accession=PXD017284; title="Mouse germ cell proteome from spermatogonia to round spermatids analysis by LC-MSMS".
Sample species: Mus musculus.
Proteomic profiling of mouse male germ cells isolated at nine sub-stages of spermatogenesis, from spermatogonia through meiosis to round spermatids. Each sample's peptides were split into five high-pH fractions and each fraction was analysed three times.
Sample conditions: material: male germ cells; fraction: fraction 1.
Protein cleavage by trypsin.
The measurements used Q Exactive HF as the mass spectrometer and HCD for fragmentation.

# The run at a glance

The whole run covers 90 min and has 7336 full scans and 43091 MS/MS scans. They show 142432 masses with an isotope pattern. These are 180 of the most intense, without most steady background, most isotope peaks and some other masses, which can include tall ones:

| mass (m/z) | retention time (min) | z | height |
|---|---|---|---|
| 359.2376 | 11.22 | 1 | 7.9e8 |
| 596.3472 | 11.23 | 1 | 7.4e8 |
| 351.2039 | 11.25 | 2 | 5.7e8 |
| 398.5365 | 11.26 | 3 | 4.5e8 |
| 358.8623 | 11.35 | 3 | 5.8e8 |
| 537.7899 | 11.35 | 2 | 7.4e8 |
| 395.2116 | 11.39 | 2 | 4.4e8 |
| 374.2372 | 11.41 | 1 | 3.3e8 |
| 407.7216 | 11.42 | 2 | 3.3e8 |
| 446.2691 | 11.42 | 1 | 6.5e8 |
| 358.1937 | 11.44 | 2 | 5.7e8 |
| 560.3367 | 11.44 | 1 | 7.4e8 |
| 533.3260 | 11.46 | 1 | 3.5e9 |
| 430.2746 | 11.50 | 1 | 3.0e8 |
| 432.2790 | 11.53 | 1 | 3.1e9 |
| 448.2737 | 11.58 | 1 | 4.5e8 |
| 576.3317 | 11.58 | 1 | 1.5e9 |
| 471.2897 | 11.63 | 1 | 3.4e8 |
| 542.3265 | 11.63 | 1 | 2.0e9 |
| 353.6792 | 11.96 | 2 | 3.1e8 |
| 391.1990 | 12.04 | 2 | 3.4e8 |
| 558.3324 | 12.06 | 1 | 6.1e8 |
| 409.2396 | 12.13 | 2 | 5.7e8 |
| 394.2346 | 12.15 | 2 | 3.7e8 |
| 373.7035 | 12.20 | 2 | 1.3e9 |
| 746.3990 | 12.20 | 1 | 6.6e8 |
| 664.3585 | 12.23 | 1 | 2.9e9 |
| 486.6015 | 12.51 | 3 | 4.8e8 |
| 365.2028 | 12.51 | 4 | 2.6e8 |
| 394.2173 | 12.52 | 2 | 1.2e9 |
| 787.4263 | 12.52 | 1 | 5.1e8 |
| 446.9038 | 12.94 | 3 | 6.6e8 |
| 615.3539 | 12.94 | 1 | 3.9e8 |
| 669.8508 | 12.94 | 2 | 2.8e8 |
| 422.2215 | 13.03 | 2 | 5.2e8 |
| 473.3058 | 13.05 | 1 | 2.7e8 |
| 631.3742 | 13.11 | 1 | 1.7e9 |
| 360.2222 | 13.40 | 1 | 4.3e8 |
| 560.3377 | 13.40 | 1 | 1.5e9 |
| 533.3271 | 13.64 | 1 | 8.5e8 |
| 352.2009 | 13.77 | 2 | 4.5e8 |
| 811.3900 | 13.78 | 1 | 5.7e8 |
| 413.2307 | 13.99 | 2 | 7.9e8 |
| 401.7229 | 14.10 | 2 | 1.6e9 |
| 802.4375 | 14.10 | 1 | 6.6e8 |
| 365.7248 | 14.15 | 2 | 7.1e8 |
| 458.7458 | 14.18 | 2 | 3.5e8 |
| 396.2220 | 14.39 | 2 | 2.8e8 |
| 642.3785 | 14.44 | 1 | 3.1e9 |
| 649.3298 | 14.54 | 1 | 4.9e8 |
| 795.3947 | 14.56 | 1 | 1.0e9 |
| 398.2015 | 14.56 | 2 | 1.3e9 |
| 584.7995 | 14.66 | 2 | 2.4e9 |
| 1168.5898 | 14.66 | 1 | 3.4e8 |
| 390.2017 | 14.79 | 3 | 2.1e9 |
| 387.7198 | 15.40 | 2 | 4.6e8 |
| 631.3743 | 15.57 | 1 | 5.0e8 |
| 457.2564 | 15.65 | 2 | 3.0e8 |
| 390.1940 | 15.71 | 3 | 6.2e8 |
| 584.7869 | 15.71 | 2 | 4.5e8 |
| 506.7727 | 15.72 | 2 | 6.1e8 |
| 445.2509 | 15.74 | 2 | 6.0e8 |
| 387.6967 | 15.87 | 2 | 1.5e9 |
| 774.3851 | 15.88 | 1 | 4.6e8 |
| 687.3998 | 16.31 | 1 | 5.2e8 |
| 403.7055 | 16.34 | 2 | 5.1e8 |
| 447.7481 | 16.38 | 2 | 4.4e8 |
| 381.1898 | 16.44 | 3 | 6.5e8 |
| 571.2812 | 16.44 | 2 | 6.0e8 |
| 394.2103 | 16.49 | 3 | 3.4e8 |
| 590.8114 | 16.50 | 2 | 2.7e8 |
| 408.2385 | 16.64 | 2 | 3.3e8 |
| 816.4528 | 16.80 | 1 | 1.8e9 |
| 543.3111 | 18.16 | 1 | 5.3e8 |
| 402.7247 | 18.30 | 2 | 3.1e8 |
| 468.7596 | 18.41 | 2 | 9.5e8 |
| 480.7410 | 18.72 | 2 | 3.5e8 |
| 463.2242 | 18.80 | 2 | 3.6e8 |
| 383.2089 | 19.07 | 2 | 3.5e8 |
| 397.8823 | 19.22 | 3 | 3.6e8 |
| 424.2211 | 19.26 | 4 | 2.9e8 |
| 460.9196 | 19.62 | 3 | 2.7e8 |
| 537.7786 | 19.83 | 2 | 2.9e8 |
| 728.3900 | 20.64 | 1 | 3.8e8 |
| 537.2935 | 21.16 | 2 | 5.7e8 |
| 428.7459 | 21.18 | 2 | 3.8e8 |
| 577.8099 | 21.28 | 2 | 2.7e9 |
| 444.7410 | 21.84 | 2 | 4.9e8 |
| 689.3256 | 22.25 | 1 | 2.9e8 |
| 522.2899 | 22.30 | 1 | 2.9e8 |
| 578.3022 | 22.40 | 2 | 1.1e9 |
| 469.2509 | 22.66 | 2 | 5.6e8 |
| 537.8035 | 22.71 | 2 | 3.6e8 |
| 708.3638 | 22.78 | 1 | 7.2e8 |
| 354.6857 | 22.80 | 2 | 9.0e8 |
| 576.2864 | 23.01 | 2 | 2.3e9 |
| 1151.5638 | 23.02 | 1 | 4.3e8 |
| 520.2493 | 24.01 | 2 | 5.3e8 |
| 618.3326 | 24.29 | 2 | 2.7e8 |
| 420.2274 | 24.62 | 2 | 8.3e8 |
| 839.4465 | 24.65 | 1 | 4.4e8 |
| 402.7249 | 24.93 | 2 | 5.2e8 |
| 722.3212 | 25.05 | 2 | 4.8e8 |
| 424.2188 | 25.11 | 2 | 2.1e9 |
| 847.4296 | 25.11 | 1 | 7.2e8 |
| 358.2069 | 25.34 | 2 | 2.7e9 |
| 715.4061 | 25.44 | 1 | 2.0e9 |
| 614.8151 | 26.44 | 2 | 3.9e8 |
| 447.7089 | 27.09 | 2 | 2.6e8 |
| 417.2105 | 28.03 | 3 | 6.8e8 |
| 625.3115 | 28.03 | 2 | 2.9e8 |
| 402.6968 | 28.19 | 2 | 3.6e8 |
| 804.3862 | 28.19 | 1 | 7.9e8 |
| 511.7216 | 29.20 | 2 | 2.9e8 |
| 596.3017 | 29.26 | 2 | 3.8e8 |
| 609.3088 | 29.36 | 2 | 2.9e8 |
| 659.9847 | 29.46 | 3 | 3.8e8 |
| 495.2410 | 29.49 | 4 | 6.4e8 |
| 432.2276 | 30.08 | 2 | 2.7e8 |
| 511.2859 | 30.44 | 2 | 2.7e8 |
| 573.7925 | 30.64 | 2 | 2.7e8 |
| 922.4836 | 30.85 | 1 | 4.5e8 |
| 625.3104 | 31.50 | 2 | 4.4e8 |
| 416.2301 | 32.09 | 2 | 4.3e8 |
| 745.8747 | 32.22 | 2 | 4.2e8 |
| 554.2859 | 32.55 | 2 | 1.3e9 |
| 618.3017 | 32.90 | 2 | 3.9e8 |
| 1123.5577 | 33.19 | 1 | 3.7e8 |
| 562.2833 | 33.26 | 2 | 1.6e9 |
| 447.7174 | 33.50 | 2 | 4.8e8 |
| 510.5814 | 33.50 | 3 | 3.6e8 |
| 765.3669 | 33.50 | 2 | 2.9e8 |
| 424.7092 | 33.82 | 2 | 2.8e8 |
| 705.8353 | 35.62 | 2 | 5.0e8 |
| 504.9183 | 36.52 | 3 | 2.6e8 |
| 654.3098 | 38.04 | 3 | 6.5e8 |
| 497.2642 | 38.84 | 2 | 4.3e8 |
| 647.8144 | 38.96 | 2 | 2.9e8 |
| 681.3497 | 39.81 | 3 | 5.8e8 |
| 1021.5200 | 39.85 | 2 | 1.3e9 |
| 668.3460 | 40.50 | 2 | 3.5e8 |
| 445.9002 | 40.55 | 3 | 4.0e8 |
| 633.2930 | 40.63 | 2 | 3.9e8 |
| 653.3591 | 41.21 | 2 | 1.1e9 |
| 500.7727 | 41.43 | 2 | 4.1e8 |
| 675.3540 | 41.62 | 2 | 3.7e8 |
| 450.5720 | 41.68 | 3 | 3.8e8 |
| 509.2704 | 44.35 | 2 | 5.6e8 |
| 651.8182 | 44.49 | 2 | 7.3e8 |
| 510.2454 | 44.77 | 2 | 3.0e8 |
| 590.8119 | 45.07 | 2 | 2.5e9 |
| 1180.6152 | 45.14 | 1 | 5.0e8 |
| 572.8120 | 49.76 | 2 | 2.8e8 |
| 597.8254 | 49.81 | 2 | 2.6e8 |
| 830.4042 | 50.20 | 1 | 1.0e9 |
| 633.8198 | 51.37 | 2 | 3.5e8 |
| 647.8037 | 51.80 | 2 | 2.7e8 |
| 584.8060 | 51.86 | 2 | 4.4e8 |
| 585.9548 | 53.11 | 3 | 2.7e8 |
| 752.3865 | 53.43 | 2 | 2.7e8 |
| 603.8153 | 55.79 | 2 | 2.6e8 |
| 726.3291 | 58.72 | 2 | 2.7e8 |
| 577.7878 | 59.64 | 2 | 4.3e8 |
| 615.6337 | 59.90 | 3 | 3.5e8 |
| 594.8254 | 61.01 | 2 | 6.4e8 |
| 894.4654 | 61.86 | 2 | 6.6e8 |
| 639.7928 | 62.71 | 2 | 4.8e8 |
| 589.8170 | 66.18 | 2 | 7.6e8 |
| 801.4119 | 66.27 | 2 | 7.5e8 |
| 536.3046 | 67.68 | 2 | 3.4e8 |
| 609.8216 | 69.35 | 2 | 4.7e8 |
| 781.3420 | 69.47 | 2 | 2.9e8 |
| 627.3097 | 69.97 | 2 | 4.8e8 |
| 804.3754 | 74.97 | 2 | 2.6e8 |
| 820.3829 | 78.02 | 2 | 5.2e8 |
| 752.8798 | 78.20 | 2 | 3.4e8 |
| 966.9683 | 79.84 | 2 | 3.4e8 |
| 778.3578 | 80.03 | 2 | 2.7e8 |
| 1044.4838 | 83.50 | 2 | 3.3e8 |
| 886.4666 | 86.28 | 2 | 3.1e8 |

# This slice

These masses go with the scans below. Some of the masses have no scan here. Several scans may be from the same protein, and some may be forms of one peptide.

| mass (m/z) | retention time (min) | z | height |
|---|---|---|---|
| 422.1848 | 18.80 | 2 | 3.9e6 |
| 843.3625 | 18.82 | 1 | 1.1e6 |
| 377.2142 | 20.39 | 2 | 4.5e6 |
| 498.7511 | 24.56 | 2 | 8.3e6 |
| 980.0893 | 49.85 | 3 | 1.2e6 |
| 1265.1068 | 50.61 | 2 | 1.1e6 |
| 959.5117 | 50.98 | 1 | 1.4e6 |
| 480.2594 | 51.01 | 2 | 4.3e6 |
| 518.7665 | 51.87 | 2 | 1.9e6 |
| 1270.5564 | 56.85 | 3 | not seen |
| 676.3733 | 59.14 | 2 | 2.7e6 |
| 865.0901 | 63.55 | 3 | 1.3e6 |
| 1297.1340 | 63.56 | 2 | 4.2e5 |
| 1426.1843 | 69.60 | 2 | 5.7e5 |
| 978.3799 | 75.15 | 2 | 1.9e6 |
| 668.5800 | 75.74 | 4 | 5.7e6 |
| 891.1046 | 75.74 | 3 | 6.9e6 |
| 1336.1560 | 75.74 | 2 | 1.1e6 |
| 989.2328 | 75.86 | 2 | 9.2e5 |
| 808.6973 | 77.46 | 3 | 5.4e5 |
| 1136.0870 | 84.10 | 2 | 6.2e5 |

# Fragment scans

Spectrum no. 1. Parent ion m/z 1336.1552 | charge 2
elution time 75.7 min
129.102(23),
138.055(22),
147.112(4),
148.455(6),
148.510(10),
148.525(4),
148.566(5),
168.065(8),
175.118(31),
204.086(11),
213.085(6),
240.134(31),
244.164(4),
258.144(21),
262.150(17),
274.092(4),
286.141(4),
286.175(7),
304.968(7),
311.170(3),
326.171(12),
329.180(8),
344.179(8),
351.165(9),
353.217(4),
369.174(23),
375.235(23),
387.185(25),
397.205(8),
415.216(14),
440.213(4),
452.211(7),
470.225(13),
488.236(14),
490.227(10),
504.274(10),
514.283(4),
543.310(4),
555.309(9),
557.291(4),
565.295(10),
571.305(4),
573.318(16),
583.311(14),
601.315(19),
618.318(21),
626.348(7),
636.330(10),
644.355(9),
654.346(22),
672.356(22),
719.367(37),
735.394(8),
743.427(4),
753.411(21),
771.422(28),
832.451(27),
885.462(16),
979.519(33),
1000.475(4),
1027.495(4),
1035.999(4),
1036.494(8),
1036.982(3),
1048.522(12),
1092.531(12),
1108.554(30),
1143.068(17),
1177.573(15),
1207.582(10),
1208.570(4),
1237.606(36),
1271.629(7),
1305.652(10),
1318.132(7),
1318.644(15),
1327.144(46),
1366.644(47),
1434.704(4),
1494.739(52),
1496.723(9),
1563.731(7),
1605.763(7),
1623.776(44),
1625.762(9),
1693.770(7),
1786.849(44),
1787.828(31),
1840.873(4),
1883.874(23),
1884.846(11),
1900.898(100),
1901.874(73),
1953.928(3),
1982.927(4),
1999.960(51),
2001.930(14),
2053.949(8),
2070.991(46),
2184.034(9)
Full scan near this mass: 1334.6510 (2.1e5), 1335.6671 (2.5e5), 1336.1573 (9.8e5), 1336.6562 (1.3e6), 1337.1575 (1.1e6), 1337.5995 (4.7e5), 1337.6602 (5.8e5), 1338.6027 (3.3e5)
Suggested sequence: EKETLAVNYEKEEEFLTNELSR [near certain]
Protein: Coiled-coil domain-containing protein 6 (Ccdc6, D3YZP9)
Fragment matches: 175.12 -> y1, 240.13 -> b2-H2O, 258.14 -> b2, 262.15 -> y2, 286.18 -> TLA internal, 311.17 -> LTN-H2O internal, 326.17 -> ETL-H2O internal, 329.18 -> LTN internal, 344.18 -> ETL internal, 369.17 -> b3-H2O, 375.24 -> y3, 387.19 -> b3, 415.22 -> ETLA internal, 470.23 -> b4-H2O, 488.24 -> b4, 504.27 -> y4, 573.32 -> a5, 583.31 -> b5-H2O, 601.32 -> b5, 618.32 -> y5, 644.36 -> a6, 654.35 -> b6-H2O, 672.36 -> b6, 719.37 -> y6, 743.43 -> a7, 753.41 -> b7-H2O, 771.42 -> b7, 832.45 -> y7, 885.46 -> b8, 979.52 -> y8, 1000.48 -> y16^2, 1027.50 -> b17^2, 1036.00 -> y17^2, 1036.49 -> y17^2 M+1, 1048.52 -> b9, 1092.53 -> y18^2, 1108.55 -> y9, 1143.07 -> y19^2, 1177.57 -> b10, 1207.58 -> y20^2, 1237.61 -> y10, 1271.63 -> y21^2, 1305.65 -> b11, 1327.14 -> parent-H2O^2, 1366.64 -> y11, 1434.70 -> b12, 1494.74 -> y12, 1563.73 -> b13, 1605.76 -> y13-H2O, 1623.78 -> y13, 1786.85 -> y14, 1883.87 -> y15-NH3, 1900.90 -> y15, 1982.93 -> y16-NH3, 1999.96 -> y16, 2053.95 -> y17-NH3, 2070.99 -> y17

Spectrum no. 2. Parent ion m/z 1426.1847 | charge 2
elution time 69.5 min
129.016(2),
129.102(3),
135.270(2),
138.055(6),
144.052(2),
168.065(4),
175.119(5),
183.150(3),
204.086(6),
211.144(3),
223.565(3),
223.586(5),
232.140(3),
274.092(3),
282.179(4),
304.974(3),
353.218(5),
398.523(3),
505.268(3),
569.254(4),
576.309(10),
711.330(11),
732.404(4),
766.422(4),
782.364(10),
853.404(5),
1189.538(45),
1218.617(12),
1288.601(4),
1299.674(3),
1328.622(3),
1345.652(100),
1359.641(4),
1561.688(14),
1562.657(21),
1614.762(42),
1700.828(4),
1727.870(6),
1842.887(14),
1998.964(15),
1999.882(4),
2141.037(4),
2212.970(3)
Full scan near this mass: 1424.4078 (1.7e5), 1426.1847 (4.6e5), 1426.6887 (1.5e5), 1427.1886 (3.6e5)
Suggested sequence: DGDAPLAAAAGVDLPGTAVPSGQEDATTAGR [very likely]
Protein: Solute carrier family 12, member 2 (Slc12a2, E9QM38)
Fragment matches: 175.12 -> y1, 183.15 -> PL-CO internal, 211.14 -> PL internal, 232.14 -> y2, 282.18 -> APL internal, 353.22 -> APLA internal, 505.27 -> y5, 569.25 -> b6, 576.31 -> y6, 711.33 -> b8, 782.36 -> b9, 853.40 -> b10, 1189.54 -> y12, 1288.60 -> y13, 1359.64 -> y14, 1614.76 -> y17, 1727.87 -> y18, 1842.89 -> y19, 1998.96 -> y21, 2141.04 -> y23

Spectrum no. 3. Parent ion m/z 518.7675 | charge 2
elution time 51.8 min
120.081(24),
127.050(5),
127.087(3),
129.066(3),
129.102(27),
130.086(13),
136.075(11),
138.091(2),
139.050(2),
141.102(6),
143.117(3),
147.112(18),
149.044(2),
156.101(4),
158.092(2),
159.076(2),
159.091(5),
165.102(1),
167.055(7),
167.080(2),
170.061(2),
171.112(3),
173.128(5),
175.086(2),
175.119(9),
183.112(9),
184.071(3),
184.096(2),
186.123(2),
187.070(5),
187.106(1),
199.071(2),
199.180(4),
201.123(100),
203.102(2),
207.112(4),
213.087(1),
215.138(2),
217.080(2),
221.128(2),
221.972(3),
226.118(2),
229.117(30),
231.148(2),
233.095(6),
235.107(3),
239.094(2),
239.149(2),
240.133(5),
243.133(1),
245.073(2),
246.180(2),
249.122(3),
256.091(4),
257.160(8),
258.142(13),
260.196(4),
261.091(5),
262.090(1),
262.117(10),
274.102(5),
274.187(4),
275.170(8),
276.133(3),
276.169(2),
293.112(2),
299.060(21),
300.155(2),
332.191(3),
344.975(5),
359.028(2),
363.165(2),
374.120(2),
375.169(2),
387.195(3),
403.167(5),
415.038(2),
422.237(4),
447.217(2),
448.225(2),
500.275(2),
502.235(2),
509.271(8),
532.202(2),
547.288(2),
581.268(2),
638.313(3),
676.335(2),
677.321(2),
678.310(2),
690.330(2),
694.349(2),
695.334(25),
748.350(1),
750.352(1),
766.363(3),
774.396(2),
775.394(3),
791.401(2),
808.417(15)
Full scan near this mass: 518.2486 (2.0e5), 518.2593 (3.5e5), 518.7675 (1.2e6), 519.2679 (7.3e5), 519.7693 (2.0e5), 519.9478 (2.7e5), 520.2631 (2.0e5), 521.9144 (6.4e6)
Suggested sequence: DLLGESFQK [near certain]
Protein: E3 ubiquitin-protein ligase ZNF598 (Znf598, Q80YR4)
Fragment matches: 120.08 -> imm. F, 129.10 -> y1-H2O, 130.09 -> y1-NH3, 143.12 -> LG-CO internal, 147.11 -> y1, 159.08 -> GE-CO internal, 171.11 -> LG internal, 187.07 -> GE internal, 199.07 -> ES-H2O internal, 201.12 -> a2, 207.11 -> SF-CO internal, 217.08 -> ES internal, 229.12 -> b2, 235.11 -> SF internal, 256.09 -> GES-H2O internal, 257.16 -> y2-H2O, 258.14 -> y2-NH3, 274.10 -> GES internal, 275.17 -> y2, 276.13 -> FQ internal, 300.16 -> LGE internal, 363.17 -> SFQ internal, 422.24 -> y3, 509.27 -> y4, 638.31 -> y5, 677.32 -> y6-H2O, 678.31 -> y6-NH3, 695.33 -> y6, 808.42 -> y7

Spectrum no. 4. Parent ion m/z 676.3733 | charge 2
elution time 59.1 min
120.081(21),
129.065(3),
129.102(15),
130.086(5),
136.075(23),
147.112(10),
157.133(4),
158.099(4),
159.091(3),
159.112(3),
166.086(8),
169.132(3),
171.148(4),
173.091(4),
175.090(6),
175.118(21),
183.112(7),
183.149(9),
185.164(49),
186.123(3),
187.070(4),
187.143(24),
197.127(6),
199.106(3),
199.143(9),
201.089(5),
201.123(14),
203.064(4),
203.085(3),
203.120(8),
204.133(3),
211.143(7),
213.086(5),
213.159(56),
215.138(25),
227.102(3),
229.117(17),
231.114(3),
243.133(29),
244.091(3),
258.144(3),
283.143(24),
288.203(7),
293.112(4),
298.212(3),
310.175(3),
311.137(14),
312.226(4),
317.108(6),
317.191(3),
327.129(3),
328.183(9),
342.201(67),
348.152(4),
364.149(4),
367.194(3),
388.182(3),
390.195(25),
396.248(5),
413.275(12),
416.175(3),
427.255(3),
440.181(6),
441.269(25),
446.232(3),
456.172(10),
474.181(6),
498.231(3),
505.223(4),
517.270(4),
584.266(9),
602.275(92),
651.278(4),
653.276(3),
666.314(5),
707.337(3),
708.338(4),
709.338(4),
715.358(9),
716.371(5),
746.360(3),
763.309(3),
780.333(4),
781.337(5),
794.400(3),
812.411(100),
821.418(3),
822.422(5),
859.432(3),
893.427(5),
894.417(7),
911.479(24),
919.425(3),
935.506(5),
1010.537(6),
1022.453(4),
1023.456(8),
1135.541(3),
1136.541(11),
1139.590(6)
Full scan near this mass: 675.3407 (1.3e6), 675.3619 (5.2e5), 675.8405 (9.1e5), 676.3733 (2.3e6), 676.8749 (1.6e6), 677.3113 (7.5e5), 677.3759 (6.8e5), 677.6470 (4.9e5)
Suggested sequence: VLEVVPLPDGGEK [near certain]
Protein: ATPase family, AAA domain containing 2B (Atad2b, E9Q166)
Fragment matches: 129.10 -> y1-H2O, 130.09 -> y1-NH3, 147.11 -> y1, 169.13 -> VP-CO internal, 171.15 -> VV-CO internal, 183.15 -> PL-CO internal, 185.16 -> a2, 187.07 -> GE internal, 197.13 -> VP internal, 199.14 -> VV internal, 201.12 -> EV-CO internal, 211.14 -> PL internal, 213.09 -> PD internal, 213.16 -> b2, 215.14 -> LE-CO internal, 229.12 -> EV internal, 243.13 -> LE internal, 244.09 -> GGE internal, 258.14 -> y2-H2O, 310.18 -> EVV-H2O internal, 327.13 -> PDGG internal, 328.18 -> EVV internal, 342.20 -> b3, 390.20 -> y4, 413.28 -> a4, 441.27 -> b4, 456.17 -> PDGGE internal, 505.22 -> y5, 584.27 -> y6-H2O, 602.28 -> y6, 715.36 -> y7, 794.40 -> y8-H2O, 812.41 -> y8, 911.48 -> y9, 1139.59 -> y11

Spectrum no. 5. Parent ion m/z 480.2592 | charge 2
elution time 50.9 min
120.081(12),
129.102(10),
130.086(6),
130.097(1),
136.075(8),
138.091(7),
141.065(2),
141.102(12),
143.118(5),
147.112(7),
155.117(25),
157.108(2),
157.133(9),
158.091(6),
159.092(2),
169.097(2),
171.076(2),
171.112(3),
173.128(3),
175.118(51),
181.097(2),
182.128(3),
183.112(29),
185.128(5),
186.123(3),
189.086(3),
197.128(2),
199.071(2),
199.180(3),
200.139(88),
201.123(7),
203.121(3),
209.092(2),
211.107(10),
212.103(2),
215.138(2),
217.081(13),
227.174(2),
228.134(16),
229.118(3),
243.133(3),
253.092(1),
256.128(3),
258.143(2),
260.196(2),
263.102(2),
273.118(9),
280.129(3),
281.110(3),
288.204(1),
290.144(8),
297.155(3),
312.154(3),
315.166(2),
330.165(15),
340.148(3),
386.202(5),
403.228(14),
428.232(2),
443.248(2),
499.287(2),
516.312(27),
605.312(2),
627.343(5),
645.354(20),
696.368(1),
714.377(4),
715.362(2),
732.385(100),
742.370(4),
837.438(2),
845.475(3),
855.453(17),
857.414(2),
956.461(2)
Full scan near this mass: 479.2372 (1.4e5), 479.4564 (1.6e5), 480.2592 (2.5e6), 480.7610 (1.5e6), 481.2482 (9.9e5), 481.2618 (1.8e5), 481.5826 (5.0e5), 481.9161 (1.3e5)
Suggested sequence: NLSELIDR [near certain]
Protein: Vacuolar protein sorting-associated protein 53 homolog (Vps53, Q8CCB4)
Fragment matches: 157.11 -> y1-H2O, 158.09 -> y1-NH3, 173.13 -> LS-CO internal, 175.12 -> y1, 183.11 -> LS-H2O internal, 189.09 -> SE-CO internal, 199.07 -> SE-H2O internal, 199.18 -> LI-CO internal, 200.14 -> a2, 201.12 -> LS internal, 211.11 -> b2-NH3, 215.14 -> EL-CO internal, 217.08 -> SE internal, 227.17 -> LI internal, 228.13 -> b2, 229.12 -> ID internal, 243.13 -> EL internal, 273.12 -> y2-NH3, 290.14 -> y2, 297.16 -> b3-H2O, 312.15 -> LSE-H2O internal, 315.17 -> b3, 330.17 -> LSE internal, 386.20 -> y3-NH3, 403.23 -> y3, 443.25 -> LSEL internal, 499.29 -> y4-NH3, 516.31 -> y4, 627.34 -> y5-H2O, 645.35 -> y5, 714.38 -> y6-H2O, 715.36 -> y6-NH3, 732.39 -> y6, 845.48 -> y7

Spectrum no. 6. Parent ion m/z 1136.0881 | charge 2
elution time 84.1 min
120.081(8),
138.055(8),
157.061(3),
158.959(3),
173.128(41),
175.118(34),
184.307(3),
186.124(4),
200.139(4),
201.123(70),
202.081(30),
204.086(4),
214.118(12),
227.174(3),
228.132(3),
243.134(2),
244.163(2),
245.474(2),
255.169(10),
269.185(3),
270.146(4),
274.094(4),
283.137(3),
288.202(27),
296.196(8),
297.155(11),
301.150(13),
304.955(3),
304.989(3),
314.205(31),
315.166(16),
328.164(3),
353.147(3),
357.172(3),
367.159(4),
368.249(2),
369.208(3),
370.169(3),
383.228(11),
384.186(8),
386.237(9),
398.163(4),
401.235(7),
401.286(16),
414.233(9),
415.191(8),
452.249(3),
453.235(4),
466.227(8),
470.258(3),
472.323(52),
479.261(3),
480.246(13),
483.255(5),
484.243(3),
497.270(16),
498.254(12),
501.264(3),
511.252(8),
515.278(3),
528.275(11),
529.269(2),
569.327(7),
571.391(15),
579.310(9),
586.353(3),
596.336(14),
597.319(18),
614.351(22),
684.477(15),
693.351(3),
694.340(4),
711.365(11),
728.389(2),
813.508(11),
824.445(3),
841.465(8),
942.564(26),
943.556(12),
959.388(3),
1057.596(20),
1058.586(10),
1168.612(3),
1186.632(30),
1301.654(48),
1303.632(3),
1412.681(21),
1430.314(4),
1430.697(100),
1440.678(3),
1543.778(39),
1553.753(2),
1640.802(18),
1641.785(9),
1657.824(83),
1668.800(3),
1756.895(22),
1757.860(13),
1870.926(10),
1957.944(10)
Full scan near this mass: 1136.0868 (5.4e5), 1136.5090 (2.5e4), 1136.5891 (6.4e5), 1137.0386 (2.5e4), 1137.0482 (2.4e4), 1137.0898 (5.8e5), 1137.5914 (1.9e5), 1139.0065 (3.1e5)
Suggested sequence: SLLSNVNIEDEDEELVAIIR [near certain]
Protein: Calmodulin-regulated spectrin-associated protein 1 (Camsap1, A2AHC3)
Fragment matches: 173.13 -> a2, 175.12 -> y1, 186.12 -> NV-CO internal, 200.14 -> NI-CO internal, 201.12 -> b2, 202.08 -> SN internal, 214.12 -> NV internal, 227.17 -> LL internal, 228.13 -> NI internal, 243.13 -> IE internal, 283.14 -> SNV-H2O internal, 288.20 -> y2, 296.20 -> b3-H2O, 297.16 -> LSN-H2O internal, 301.15 -> SNV internal, 314.21 -> b3, 315.17 -> LSN internal, 328.16 -> NVN internal, 383.23 -> b4-H2O, 401.24 -> b4, 401.29 -> y3, 414.23 -> LSNV internal, 415.19 -> SNVN internal, 472.32 -> y4, 497.27 -> b5-H2O, 498.25 -> b5-NH3, 515.28 -> b5, 571.39 -> y5, 586.35 -> a6, 596.34 -> b6-H2O, 597.32 -> b6-NH3, 614.35 -> b6, 684.48 -> y6, 711.37 -> b7-NH3, 728.39 -> b7, 813.51 -> y7, 824.45 -> b8-NH3, 841.47 -> b8, 942.56 -> y8, 1057.60 -> y9, 1168.61 -> y10-H2O, 1186.63 -> y10, 1301.65 -> y11, 1412.68 -> y12-H2O, 1430.70 -> y12, 1543.78 -> y13, 1640.80 -> y14-NH3, 1657.82 -> y14, 1756.90 -> y15, 1957.94 -> y17

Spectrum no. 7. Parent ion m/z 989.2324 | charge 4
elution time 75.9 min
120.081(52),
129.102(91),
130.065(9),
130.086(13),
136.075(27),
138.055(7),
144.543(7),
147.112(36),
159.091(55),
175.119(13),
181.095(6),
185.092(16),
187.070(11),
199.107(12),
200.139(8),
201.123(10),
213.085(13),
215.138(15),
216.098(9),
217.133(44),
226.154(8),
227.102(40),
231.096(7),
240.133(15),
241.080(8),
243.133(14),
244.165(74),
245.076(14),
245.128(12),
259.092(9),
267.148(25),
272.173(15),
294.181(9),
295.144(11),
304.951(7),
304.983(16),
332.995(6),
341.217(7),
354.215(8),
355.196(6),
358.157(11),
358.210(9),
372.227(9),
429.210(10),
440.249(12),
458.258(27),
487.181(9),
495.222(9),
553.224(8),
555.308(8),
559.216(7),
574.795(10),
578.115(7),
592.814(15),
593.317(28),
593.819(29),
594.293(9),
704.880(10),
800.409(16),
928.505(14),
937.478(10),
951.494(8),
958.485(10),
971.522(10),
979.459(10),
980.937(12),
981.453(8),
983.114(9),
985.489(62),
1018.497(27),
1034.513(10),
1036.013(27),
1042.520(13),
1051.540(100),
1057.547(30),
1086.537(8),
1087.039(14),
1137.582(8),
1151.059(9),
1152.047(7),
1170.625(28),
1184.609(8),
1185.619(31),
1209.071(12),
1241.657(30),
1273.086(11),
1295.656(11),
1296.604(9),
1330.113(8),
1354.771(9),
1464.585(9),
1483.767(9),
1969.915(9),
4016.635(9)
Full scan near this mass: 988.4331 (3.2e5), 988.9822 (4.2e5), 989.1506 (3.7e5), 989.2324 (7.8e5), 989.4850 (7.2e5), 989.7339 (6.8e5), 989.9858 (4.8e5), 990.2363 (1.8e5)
Suggested sequence: KLESPPPSTNPFLEDETTPEMEELALEKGELEQPK isolated at M+1 [near certain]
Protein: Vacuolar protein sorting-associated protein 53 homolog (Vps53, Q8CCB4)
Fragment matches: 120.08 -> imm. F, 129.10 -> y1-H2O, 130.09 -> y1-NH3, 147.11 -> y1, 226.15 -> y2-H2O, 244.17 -> y2, 355.20 -> y3-NH3, 358.16 -> LED internal, 358.21 -> PFL internal, 372.23 -> y3, 440.25 -> b4-H2O, 458.26 -> b4, 487.18 -> PEME internal, 555.31 -> b5, 574.80 -> b11^2, 704.88 -> b13^2, 800.41 -> y7, 928.51 -> y8, 985.49 -> y17^2, 1034.51 -> b10-NH3, 1036.01 -> y18^2, 1051.54 -> b10, 1057.55 -> y9, 1086.54 -> y19^2, 1087.04 -> y19^2 M+1, 1151.06 -> y20^2, 1170.63 -> y10, 1241.66 -> y11, 1273.09 -> y22^2, 1295.66 -> b12, 1354.77 -> y12

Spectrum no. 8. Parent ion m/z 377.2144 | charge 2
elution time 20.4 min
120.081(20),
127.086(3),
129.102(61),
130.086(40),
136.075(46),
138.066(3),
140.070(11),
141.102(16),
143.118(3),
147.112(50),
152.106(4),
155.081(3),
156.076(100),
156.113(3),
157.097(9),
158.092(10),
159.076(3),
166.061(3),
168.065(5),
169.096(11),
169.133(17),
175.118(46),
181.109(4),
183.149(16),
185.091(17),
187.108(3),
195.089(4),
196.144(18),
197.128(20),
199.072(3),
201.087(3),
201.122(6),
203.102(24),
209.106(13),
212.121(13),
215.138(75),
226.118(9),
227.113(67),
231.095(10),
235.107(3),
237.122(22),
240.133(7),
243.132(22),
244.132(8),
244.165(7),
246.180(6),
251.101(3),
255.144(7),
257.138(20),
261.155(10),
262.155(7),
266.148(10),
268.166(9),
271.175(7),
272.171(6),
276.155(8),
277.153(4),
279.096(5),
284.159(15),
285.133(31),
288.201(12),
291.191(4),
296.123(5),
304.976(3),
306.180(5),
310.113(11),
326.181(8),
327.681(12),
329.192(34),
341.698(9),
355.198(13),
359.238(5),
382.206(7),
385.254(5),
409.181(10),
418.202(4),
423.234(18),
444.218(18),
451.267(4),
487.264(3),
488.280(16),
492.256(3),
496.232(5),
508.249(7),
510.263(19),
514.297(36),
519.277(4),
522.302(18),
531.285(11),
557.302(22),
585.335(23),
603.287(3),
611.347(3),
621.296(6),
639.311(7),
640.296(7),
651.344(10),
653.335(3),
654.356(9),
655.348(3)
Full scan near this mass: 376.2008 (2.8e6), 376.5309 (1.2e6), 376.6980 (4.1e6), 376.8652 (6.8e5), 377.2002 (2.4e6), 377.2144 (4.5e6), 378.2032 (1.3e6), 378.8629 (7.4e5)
Suggested sequence: APAEIPR [very likely]
Protein: Isoform 2 of Transcriptional-regulating factor 1 (Trerf1, Q8BXJ2-2)
Fragment matches: 141.10 -> a2, 158.09 -> y1-NH3, 169.10 -> b2, 175.12 -> y1, 240.13 -> b3, 255.14 -> y2-NH3, 272.17 -> y2, 341.70 -> y6^2, 385.25 -> y3, 514.30 -> y4, 585.34 -> y5
Likely also present: LESPVAH (2+, m/z 376.70): 156.08 -> y1, 227.11 -> y2, 243.13 -> b2, 326.18 -> y3, 423.23 -> y4, 510.26 -> y5, 639.31 -> y6

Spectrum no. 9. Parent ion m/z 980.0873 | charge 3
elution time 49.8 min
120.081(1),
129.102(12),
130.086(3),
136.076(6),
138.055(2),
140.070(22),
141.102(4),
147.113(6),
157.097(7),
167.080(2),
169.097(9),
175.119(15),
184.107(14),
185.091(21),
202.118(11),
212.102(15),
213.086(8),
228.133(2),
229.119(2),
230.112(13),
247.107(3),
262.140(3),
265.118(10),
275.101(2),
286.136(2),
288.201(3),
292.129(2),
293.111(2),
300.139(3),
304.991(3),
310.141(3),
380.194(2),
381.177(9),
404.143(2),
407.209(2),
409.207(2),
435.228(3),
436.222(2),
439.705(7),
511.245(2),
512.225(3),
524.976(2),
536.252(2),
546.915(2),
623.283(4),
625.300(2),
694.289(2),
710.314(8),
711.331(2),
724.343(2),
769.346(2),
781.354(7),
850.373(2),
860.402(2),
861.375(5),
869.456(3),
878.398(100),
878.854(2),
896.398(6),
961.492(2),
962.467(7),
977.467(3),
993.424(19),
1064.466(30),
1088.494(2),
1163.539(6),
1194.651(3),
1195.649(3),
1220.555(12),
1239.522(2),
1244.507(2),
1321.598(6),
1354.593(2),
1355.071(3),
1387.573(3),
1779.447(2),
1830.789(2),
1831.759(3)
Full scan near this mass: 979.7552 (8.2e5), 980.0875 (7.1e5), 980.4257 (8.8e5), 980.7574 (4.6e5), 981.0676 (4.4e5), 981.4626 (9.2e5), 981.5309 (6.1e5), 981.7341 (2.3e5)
Suggested sequence: QTPAMLSSHGDMGTSDTGVADPASSEMTR isolated at M+1 [very likely]
Protein: Isoform 2 of Transcriptional-regulating factor 1 (Trerf1, Q8BXJ2-2) (or a close relative)
Fragment matches: 129.10 -> GV-CO internal, 141.10 -> PA-CO internal, 157.10 -> GV internal, 169.10 -> PA internal, 175.12 -> y1, 202.12 -> a2, 212.10 -> b2-H2O, 213.09 -> b2-NH3, 228.13 -> GVA internal, 230.11 -> b2, 300.14 -> PAM internal, 310.14 -> b3-NH3, 380.19 -> b4-H2O, 381.18 -> b4-NH3, 407.21 -> y3, 439.71 -> y8^2, 512.23 -> b5-NH3, 536.25 -> y4, 623.28 -> y5, 625.30 -> b6-NH3, 710.31 -> y6, 781.35 -> y7, 850.37 -> b17-H2O^2, 860.40 -> y8-H2O, 861.38 -> y8-NH3, 878.40 -> y8, 878.85 -> b18-H2O^2, 993.42 -> y9, 1064.47 -> y10, 1163.54 -> y11, 1220.56 -> y12, 1239.52 -> b12-NH3, 1321.60 -> y13, 1354.59 -> y27^2

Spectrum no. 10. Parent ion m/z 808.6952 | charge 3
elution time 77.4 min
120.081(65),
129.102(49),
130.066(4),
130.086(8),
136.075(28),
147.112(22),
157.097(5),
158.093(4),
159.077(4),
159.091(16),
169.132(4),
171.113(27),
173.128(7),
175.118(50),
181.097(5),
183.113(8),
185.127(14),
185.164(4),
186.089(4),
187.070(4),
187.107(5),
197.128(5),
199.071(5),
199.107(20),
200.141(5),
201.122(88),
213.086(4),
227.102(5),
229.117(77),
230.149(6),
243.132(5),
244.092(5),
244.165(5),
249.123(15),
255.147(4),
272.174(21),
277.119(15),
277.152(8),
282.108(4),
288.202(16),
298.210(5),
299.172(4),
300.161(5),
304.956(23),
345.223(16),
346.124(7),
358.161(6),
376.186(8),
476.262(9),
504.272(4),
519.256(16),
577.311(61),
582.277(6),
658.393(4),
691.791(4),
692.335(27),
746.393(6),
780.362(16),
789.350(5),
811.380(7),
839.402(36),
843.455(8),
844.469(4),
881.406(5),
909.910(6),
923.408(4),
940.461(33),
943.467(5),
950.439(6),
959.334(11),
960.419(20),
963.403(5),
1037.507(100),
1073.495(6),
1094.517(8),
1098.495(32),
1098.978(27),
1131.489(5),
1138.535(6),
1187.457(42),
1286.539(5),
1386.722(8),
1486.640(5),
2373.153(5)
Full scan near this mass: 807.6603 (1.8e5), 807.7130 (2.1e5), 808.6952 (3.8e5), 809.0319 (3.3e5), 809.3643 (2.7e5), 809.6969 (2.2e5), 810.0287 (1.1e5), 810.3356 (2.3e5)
Suggested sequence: VEFETSEEVDVTPTFDTMGLR and a sodium ion in place of a proton (+21.982 Da), position not fixed by the fragments [very likely]
Protein: Eukaryotic initiation factor 4A-III (Eif4a3, Q91VC3)
Fragment matches: 120.08 -> imm. F, 158.09 -> y1-NH3, 171.11 -> GL internal, 175.12 -> y1, 181.10 -> TP-H2O internal, 199.11 -> TP internal, 201.12 -> a2, 229.12 -> b2, 249.12 -> TF internal, 277.12 -> EF internal, 288.20 -> y2, 345.22 -> y3, 376.19 -> b3, 476.26 -> y4, 519.26 -> y9^2, 577.31 -> y5, 692.34 -> y6, 839.40 -> y7, 909.91 -> y16^2, 940.46 -> y8, 960.42 -> y17^2, 1037.51 -> y9, 1098.50 -> y19^2, 1138.54 -> y10, 1187.46 -> b10, 1286.54 -> b11

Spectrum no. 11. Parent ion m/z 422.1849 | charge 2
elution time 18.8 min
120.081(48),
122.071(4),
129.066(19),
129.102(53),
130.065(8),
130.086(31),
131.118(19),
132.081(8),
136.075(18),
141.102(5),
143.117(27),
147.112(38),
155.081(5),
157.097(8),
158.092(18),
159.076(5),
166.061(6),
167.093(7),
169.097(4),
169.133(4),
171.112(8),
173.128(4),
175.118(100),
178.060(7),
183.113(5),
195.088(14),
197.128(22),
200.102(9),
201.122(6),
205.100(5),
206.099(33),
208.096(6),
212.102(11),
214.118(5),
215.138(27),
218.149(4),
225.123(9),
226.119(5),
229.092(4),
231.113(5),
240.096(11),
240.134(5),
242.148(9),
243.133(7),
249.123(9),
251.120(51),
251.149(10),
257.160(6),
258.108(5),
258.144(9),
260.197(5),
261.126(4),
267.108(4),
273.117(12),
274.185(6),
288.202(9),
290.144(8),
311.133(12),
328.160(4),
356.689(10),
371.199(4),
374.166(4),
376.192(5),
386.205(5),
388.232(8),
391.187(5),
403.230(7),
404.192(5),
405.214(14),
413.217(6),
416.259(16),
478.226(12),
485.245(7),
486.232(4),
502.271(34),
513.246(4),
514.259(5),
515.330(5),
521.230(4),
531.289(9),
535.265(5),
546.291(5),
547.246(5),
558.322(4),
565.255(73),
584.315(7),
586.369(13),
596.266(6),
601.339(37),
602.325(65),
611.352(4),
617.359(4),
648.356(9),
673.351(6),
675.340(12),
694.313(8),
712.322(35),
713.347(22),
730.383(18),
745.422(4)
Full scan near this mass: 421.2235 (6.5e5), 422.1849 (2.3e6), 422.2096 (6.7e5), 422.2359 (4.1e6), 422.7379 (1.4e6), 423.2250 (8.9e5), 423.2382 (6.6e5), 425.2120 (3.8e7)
Suggested sequence: MFSSTDR [near certain]
Protein: N-terminal kinase-like protein (Scyl1, Q9EQC5)
Fragment matches: 120.08 -> imm. F, 158.09 -> y1-NH3, 175.12 -> y1, 251.12 -> a2, 273.12 -> y2-NH3, 290.14 -> y2, 374.17 -> y3-NH3, 391.19 -> y3, 478.23 -> y4, 547.25 -> y5-H2O, 565.26 -> y5, 694.31 -> y6-H2O, 712.32 -> y6

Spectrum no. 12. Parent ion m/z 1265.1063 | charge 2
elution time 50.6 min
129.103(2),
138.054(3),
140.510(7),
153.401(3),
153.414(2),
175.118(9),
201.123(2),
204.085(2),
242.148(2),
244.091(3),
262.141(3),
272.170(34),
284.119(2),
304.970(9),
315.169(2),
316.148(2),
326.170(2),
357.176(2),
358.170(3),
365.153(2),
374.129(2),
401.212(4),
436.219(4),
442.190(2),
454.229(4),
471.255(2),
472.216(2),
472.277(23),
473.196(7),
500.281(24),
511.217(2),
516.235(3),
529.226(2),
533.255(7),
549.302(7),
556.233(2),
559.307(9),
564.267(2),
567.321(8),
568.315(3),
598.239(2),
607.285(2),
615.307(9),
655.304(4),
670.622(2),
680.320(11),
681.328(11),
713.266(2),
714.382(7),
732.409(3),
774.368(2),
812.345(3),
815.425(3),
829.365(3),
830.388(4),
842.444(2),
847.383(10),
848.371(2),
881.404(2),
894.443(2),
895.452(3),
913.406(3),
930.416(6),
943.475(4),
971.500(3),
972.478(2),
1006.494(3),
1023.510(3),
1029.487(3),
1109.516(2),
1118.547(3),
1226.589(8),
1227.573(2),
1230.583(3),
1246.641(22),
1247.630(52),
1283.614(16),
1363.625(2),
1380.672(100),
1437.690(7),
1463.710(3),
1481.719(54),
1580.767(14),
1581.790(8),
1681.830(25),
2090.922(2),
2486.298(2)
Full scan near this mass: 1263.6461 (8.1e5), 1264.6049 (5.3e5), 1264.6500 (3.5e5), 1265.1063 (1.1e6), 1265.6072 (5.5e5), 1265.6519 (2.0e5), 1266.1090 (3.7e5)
Suggested sequence: SSSIDGSNVTVTPGPGEQTVDVEPR isolated at M+1 [near certain]
Protein: Isoform 2 of Transcriptional-regulating factor 1 (Trerf1, Q8BXJ2-2) (or a close relative)
Fragment matches: 175.12 -> y1, 201.12 -> SI internal, 244.09 -> b3-H2O, 272.17 -> y2, 316.15 -> SID internal, 326.17 -> VEP internal, 357.18 -> b4-H2O, 358.17 -> GSNV internal, 374.13 -> DGSN internal, 401.21 -> y3, 500.28 -> y4, 529.23 -> b6-H2O, 615.31 -> y5, 714.38 -> y6, 815.43 -> y7, 829.37 -> b9-H2O, 847.38 -> b9, 930.42 -> b10-H2O, 943.48 -> y8, 1029.49 -> b11-H2O, 1226.59 -> y11, 1227.57 -> b13-H2O, 1283.61 -> y12, 1363.63 -> y13-NH3, 1380.67 -> y13, 1463.71 -> y14-H2O, 1481.72 -> y14, 1580.77 -> y15, 1681.83 -> y16

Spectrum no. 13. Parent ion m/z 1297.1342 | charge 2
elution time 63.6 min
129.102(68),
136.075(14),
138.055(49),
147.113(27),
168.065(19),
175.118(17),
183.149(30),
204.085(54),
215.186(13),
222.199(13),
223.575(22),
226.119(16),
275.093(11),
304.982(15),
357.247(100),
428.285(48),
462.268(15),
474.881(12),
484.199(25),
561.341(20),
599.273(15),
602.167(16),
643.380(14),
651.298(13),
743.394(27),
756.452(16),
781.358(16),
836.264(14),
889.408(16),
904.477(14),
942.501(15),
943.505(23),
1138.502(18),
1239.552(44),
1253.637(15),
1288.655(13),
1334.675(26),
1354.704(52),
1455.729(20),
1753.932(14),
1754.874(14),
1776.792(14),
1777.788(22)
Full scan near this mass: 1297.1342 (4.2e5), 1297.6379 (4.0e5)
Suggested sequence: KGIYVMESDDTPVTDADLSQAPIK [very likely]
Protein: Calmodulin-regulated spectrin-associated protein 1 (Camsap1, A2AHC3)
Fragment matches: 129.10 -> y1-H2O, 136.08 -> imm. Y, 147.11 -> y1, 357.25 -> y3, 428.29 -> y4, 462.27 -> b4, 561.34 -> b5, 643.38 -> y6, 756.45 -> y7, 1138.50 -> b10, 1239.55 -> b11, 1354.70 -> y13, 1754.87 -> y17-H2O

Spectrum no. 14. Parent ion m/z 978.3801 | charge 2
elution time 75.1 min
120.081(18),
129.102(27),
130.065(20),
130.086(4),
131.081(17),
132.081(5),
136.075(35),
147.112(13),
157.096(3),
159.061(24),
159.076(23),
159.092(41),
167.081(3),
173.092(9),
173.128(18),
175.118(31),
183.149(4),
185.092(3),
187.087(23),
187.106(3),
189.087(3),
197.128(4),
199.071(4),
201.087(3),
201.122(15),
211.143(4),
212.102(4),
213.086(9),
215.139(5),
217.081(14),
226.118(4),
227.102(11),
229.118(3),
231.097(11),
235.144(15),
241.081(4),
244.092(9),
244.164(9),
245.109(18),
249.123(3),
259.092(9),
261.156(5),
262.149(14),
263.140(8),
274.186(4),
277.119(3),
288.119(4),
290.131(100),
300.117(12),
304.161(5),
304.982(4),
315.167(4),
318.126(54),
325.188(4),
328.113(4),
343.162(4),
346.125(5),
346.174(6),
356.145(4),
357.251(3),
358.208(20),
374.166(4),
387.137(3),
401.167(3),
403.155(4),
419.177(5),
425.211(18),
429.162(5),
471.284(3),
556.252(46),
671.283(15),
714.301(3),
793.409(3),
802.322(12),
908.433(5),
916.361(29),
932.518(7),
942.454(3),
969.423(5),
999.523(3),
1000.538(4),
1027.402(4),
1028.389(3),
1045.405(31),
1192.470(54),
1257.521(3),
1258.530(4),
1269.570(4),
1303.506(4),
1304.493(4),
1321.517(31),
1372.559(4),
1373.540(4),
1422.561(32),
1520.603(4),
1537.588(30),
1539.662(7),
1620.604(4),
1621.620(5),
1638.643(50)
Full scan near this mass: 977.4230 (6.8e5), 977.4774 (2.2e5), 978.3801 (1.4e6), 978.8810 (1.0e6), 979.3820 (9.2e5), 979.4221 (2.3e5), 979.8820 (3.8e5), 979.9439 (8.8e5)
Suggested sequence: MWTDTEFENMDMYSR [near certain]
Protein: ATPase family, AAA domain containing 2B (Atad2b, E9Q166)
Fragment matches: 120.08 -> imm. F, 136.08 -> imm. Y, 159.09 -> imm. W, 175.12 -> y1, 189.09 -> TD-CO internal, 199.07 -> TD-H2O internal, 213.09 -> TE-H2O internal, 217.08 -> TD internal, 231.10 -> TE internal, 244.09 -> EN internal, 249.12 -> EF-CO internal, 262.15 -> y2, 277.12 -> EF internal, 290.13 -> a2, 300.12 -> b2-H2O, 318.13 -> b2, 328.11 -> DTE-H2O internal, 346.13 -> DTE internal, 401.17 -> b3-H2O, 419.18 -> b3, 425.21 -> y3, 556.25 -> y4, 671.28 -> y5, 802.32 -> y6, 916.36 -> y7, 1027.40 -> y8-H2O, 1028.39 -> y8-NH3, 1045.41 -> y8, 1192.47 -> y9, 1303.51 -> y10-H2O, 1304.49 -> y10-NH3, 1321.52 -> y10, 1422.56 -> y11, 1537.59 -> y12, 1621.62 -> y13-NH3, 1638.64 -> y13

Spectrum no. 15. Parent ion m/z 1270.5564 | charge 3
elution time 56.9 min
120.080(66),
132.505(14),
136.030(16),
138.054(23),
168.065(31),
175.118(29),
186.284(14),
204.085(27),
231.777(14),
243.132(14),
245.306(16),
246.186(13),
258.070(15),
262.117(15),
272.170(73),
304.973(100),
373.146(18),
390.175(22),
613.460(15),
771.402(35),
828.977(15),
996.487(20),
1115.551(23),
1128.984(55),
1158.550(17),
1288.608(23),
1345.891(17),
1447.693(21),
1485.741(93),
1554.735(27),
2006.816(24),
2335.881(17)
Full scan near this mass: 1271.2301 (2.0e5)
Suggested sequence: FNQSQLEAGENEQITIADDHYC[Carbamidomethyl]SSGQDQGSQVPR isolated at M+1 [toss-up]
Protein: TBC1 domain family member 5 (Tbc1d5, Q80XQ2), if the peptide is right
Fragment matches: 120.08 -> imm. F, 175.12 -> y1, 262.12 -> b2, 272.17 -> y2, 373.15 -> b3-NH3, 390.18 -> b3, 771.40 -> y7, 996.49 -> y9-H2O, 1158.55 -> y11, 2006.82 -> y18

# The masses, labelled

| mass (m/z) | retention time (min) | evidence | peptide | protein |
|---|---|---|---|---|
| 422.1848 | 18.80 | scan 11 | MFSSTDR | Scyl1 |
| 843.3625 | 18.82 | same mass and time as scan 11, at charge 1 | MFSSTDR | Scyl1 |
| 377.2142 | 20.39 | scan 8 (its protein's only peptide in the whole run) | APAEIPR | Trerf1 (rests on one peptide) |
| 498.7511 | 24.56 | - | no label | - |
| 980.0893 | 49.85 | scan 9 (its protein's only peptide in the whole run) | QTPAMLSSHGDMGTSDTGVADPASSEMTR isolated at M+1 | Trerf1 (or a close relative) (rests on one peptide) |
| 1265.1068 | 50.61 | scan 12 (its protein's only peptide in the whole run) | SSSIDGSNVTVTPGPGEQTVDVEPR isolated at M+1 | Trerf1 (or a close relative) (rests on one peptide) |
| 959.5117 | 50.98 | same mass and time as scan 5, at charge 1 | NLSELIDR | Vps53 |
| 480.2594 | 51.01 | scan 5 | NLSELIDR | Vps53 |
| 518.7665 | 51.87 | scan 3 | DLLGESFQK | Znf598 |
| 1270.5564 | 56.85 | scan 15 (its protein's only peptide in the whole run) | FNQSQLEAGENEQITIADDHYC[Carbamidomethyl]SSGQDQGSQVPR isolated at M+1 (uncertain) | Tbc1d5, if the peptide is right (rests on one peptide) |
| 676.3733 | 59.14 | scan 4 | VLEVVPLPDGGEK | Atad2b |
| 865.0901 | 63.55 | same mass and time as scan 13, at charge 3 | KGIYVMESDDTPVTDADLSQAPIK | Camsap1 |
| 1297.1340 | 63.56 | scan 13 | KGIYVMESDDTPVTDADLSQAPIK | Camsap1 |
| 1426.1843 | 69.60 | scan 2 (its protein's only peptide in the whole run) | DGDAPLAAAAGVDLPGTAVPSGQEDATTAGR | Slc12a2 (rests on one peptide) |
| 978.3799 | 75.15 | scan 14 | MWTDTEFENMDMYSR | Atad2b |
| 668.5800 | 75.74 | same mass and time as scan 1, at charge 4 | EKETLAVNYEKEEEFLTNELSR | Ccdc6 |
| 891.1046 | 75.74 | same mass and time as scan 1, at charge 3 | EKETLAVNYEKEEEFLTNELSR | Ccdc6 |
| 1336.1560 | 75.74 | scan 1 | EKETLAVNYEKEEEFLTNELSR | Ccdc6 |
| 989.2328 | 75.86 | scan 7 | KLESPPPSTNPFLEDETTPEMEELALEKGELEQPK isolated at M+1 | Vps53 |
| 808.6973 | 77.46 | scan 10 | VEFETSEEVDVTPTFDTMGLR, carrying a sodium ion in place of a proton (+21.982 Da) at an undetermined site | Eif4a3 |
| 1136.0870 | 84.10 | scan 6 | SLLSNVNIEDEDEELVAIIR | Camsap1 |

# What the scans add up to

- Scans 4 and 14: 2 peptides of ATPase family, AAA domain containing 2B (Atad2b, E9Q166). These scans cover residues 218-232 and 1291-1303 of its 1460 residues.
- Scans 5 and 7: 2 peptides of Vacuolar protein sorting-associated protein 53 homolog (Vps53, Q8CCB4). These scans cover residues 374-408 and 439-446 of its 832 residues.
- Scans 6 and 13: 2 peptides of Calmodulin-regulated spectrin-associated protein 1 (Camsap1, A2AHC3). These scans cover residues 116-139 and 527-546 of its 1581 residues.
- Scans 8, 9 and 12: 3 peptides of Isoform 2 of Transcriptional-regulating factor 1 (Trerf1, Q8BXJ2-2). These scans cover residues 413-441, 652-658 and 782-806 of its 1225 residues. 2 of the peptides could also come from a close relative.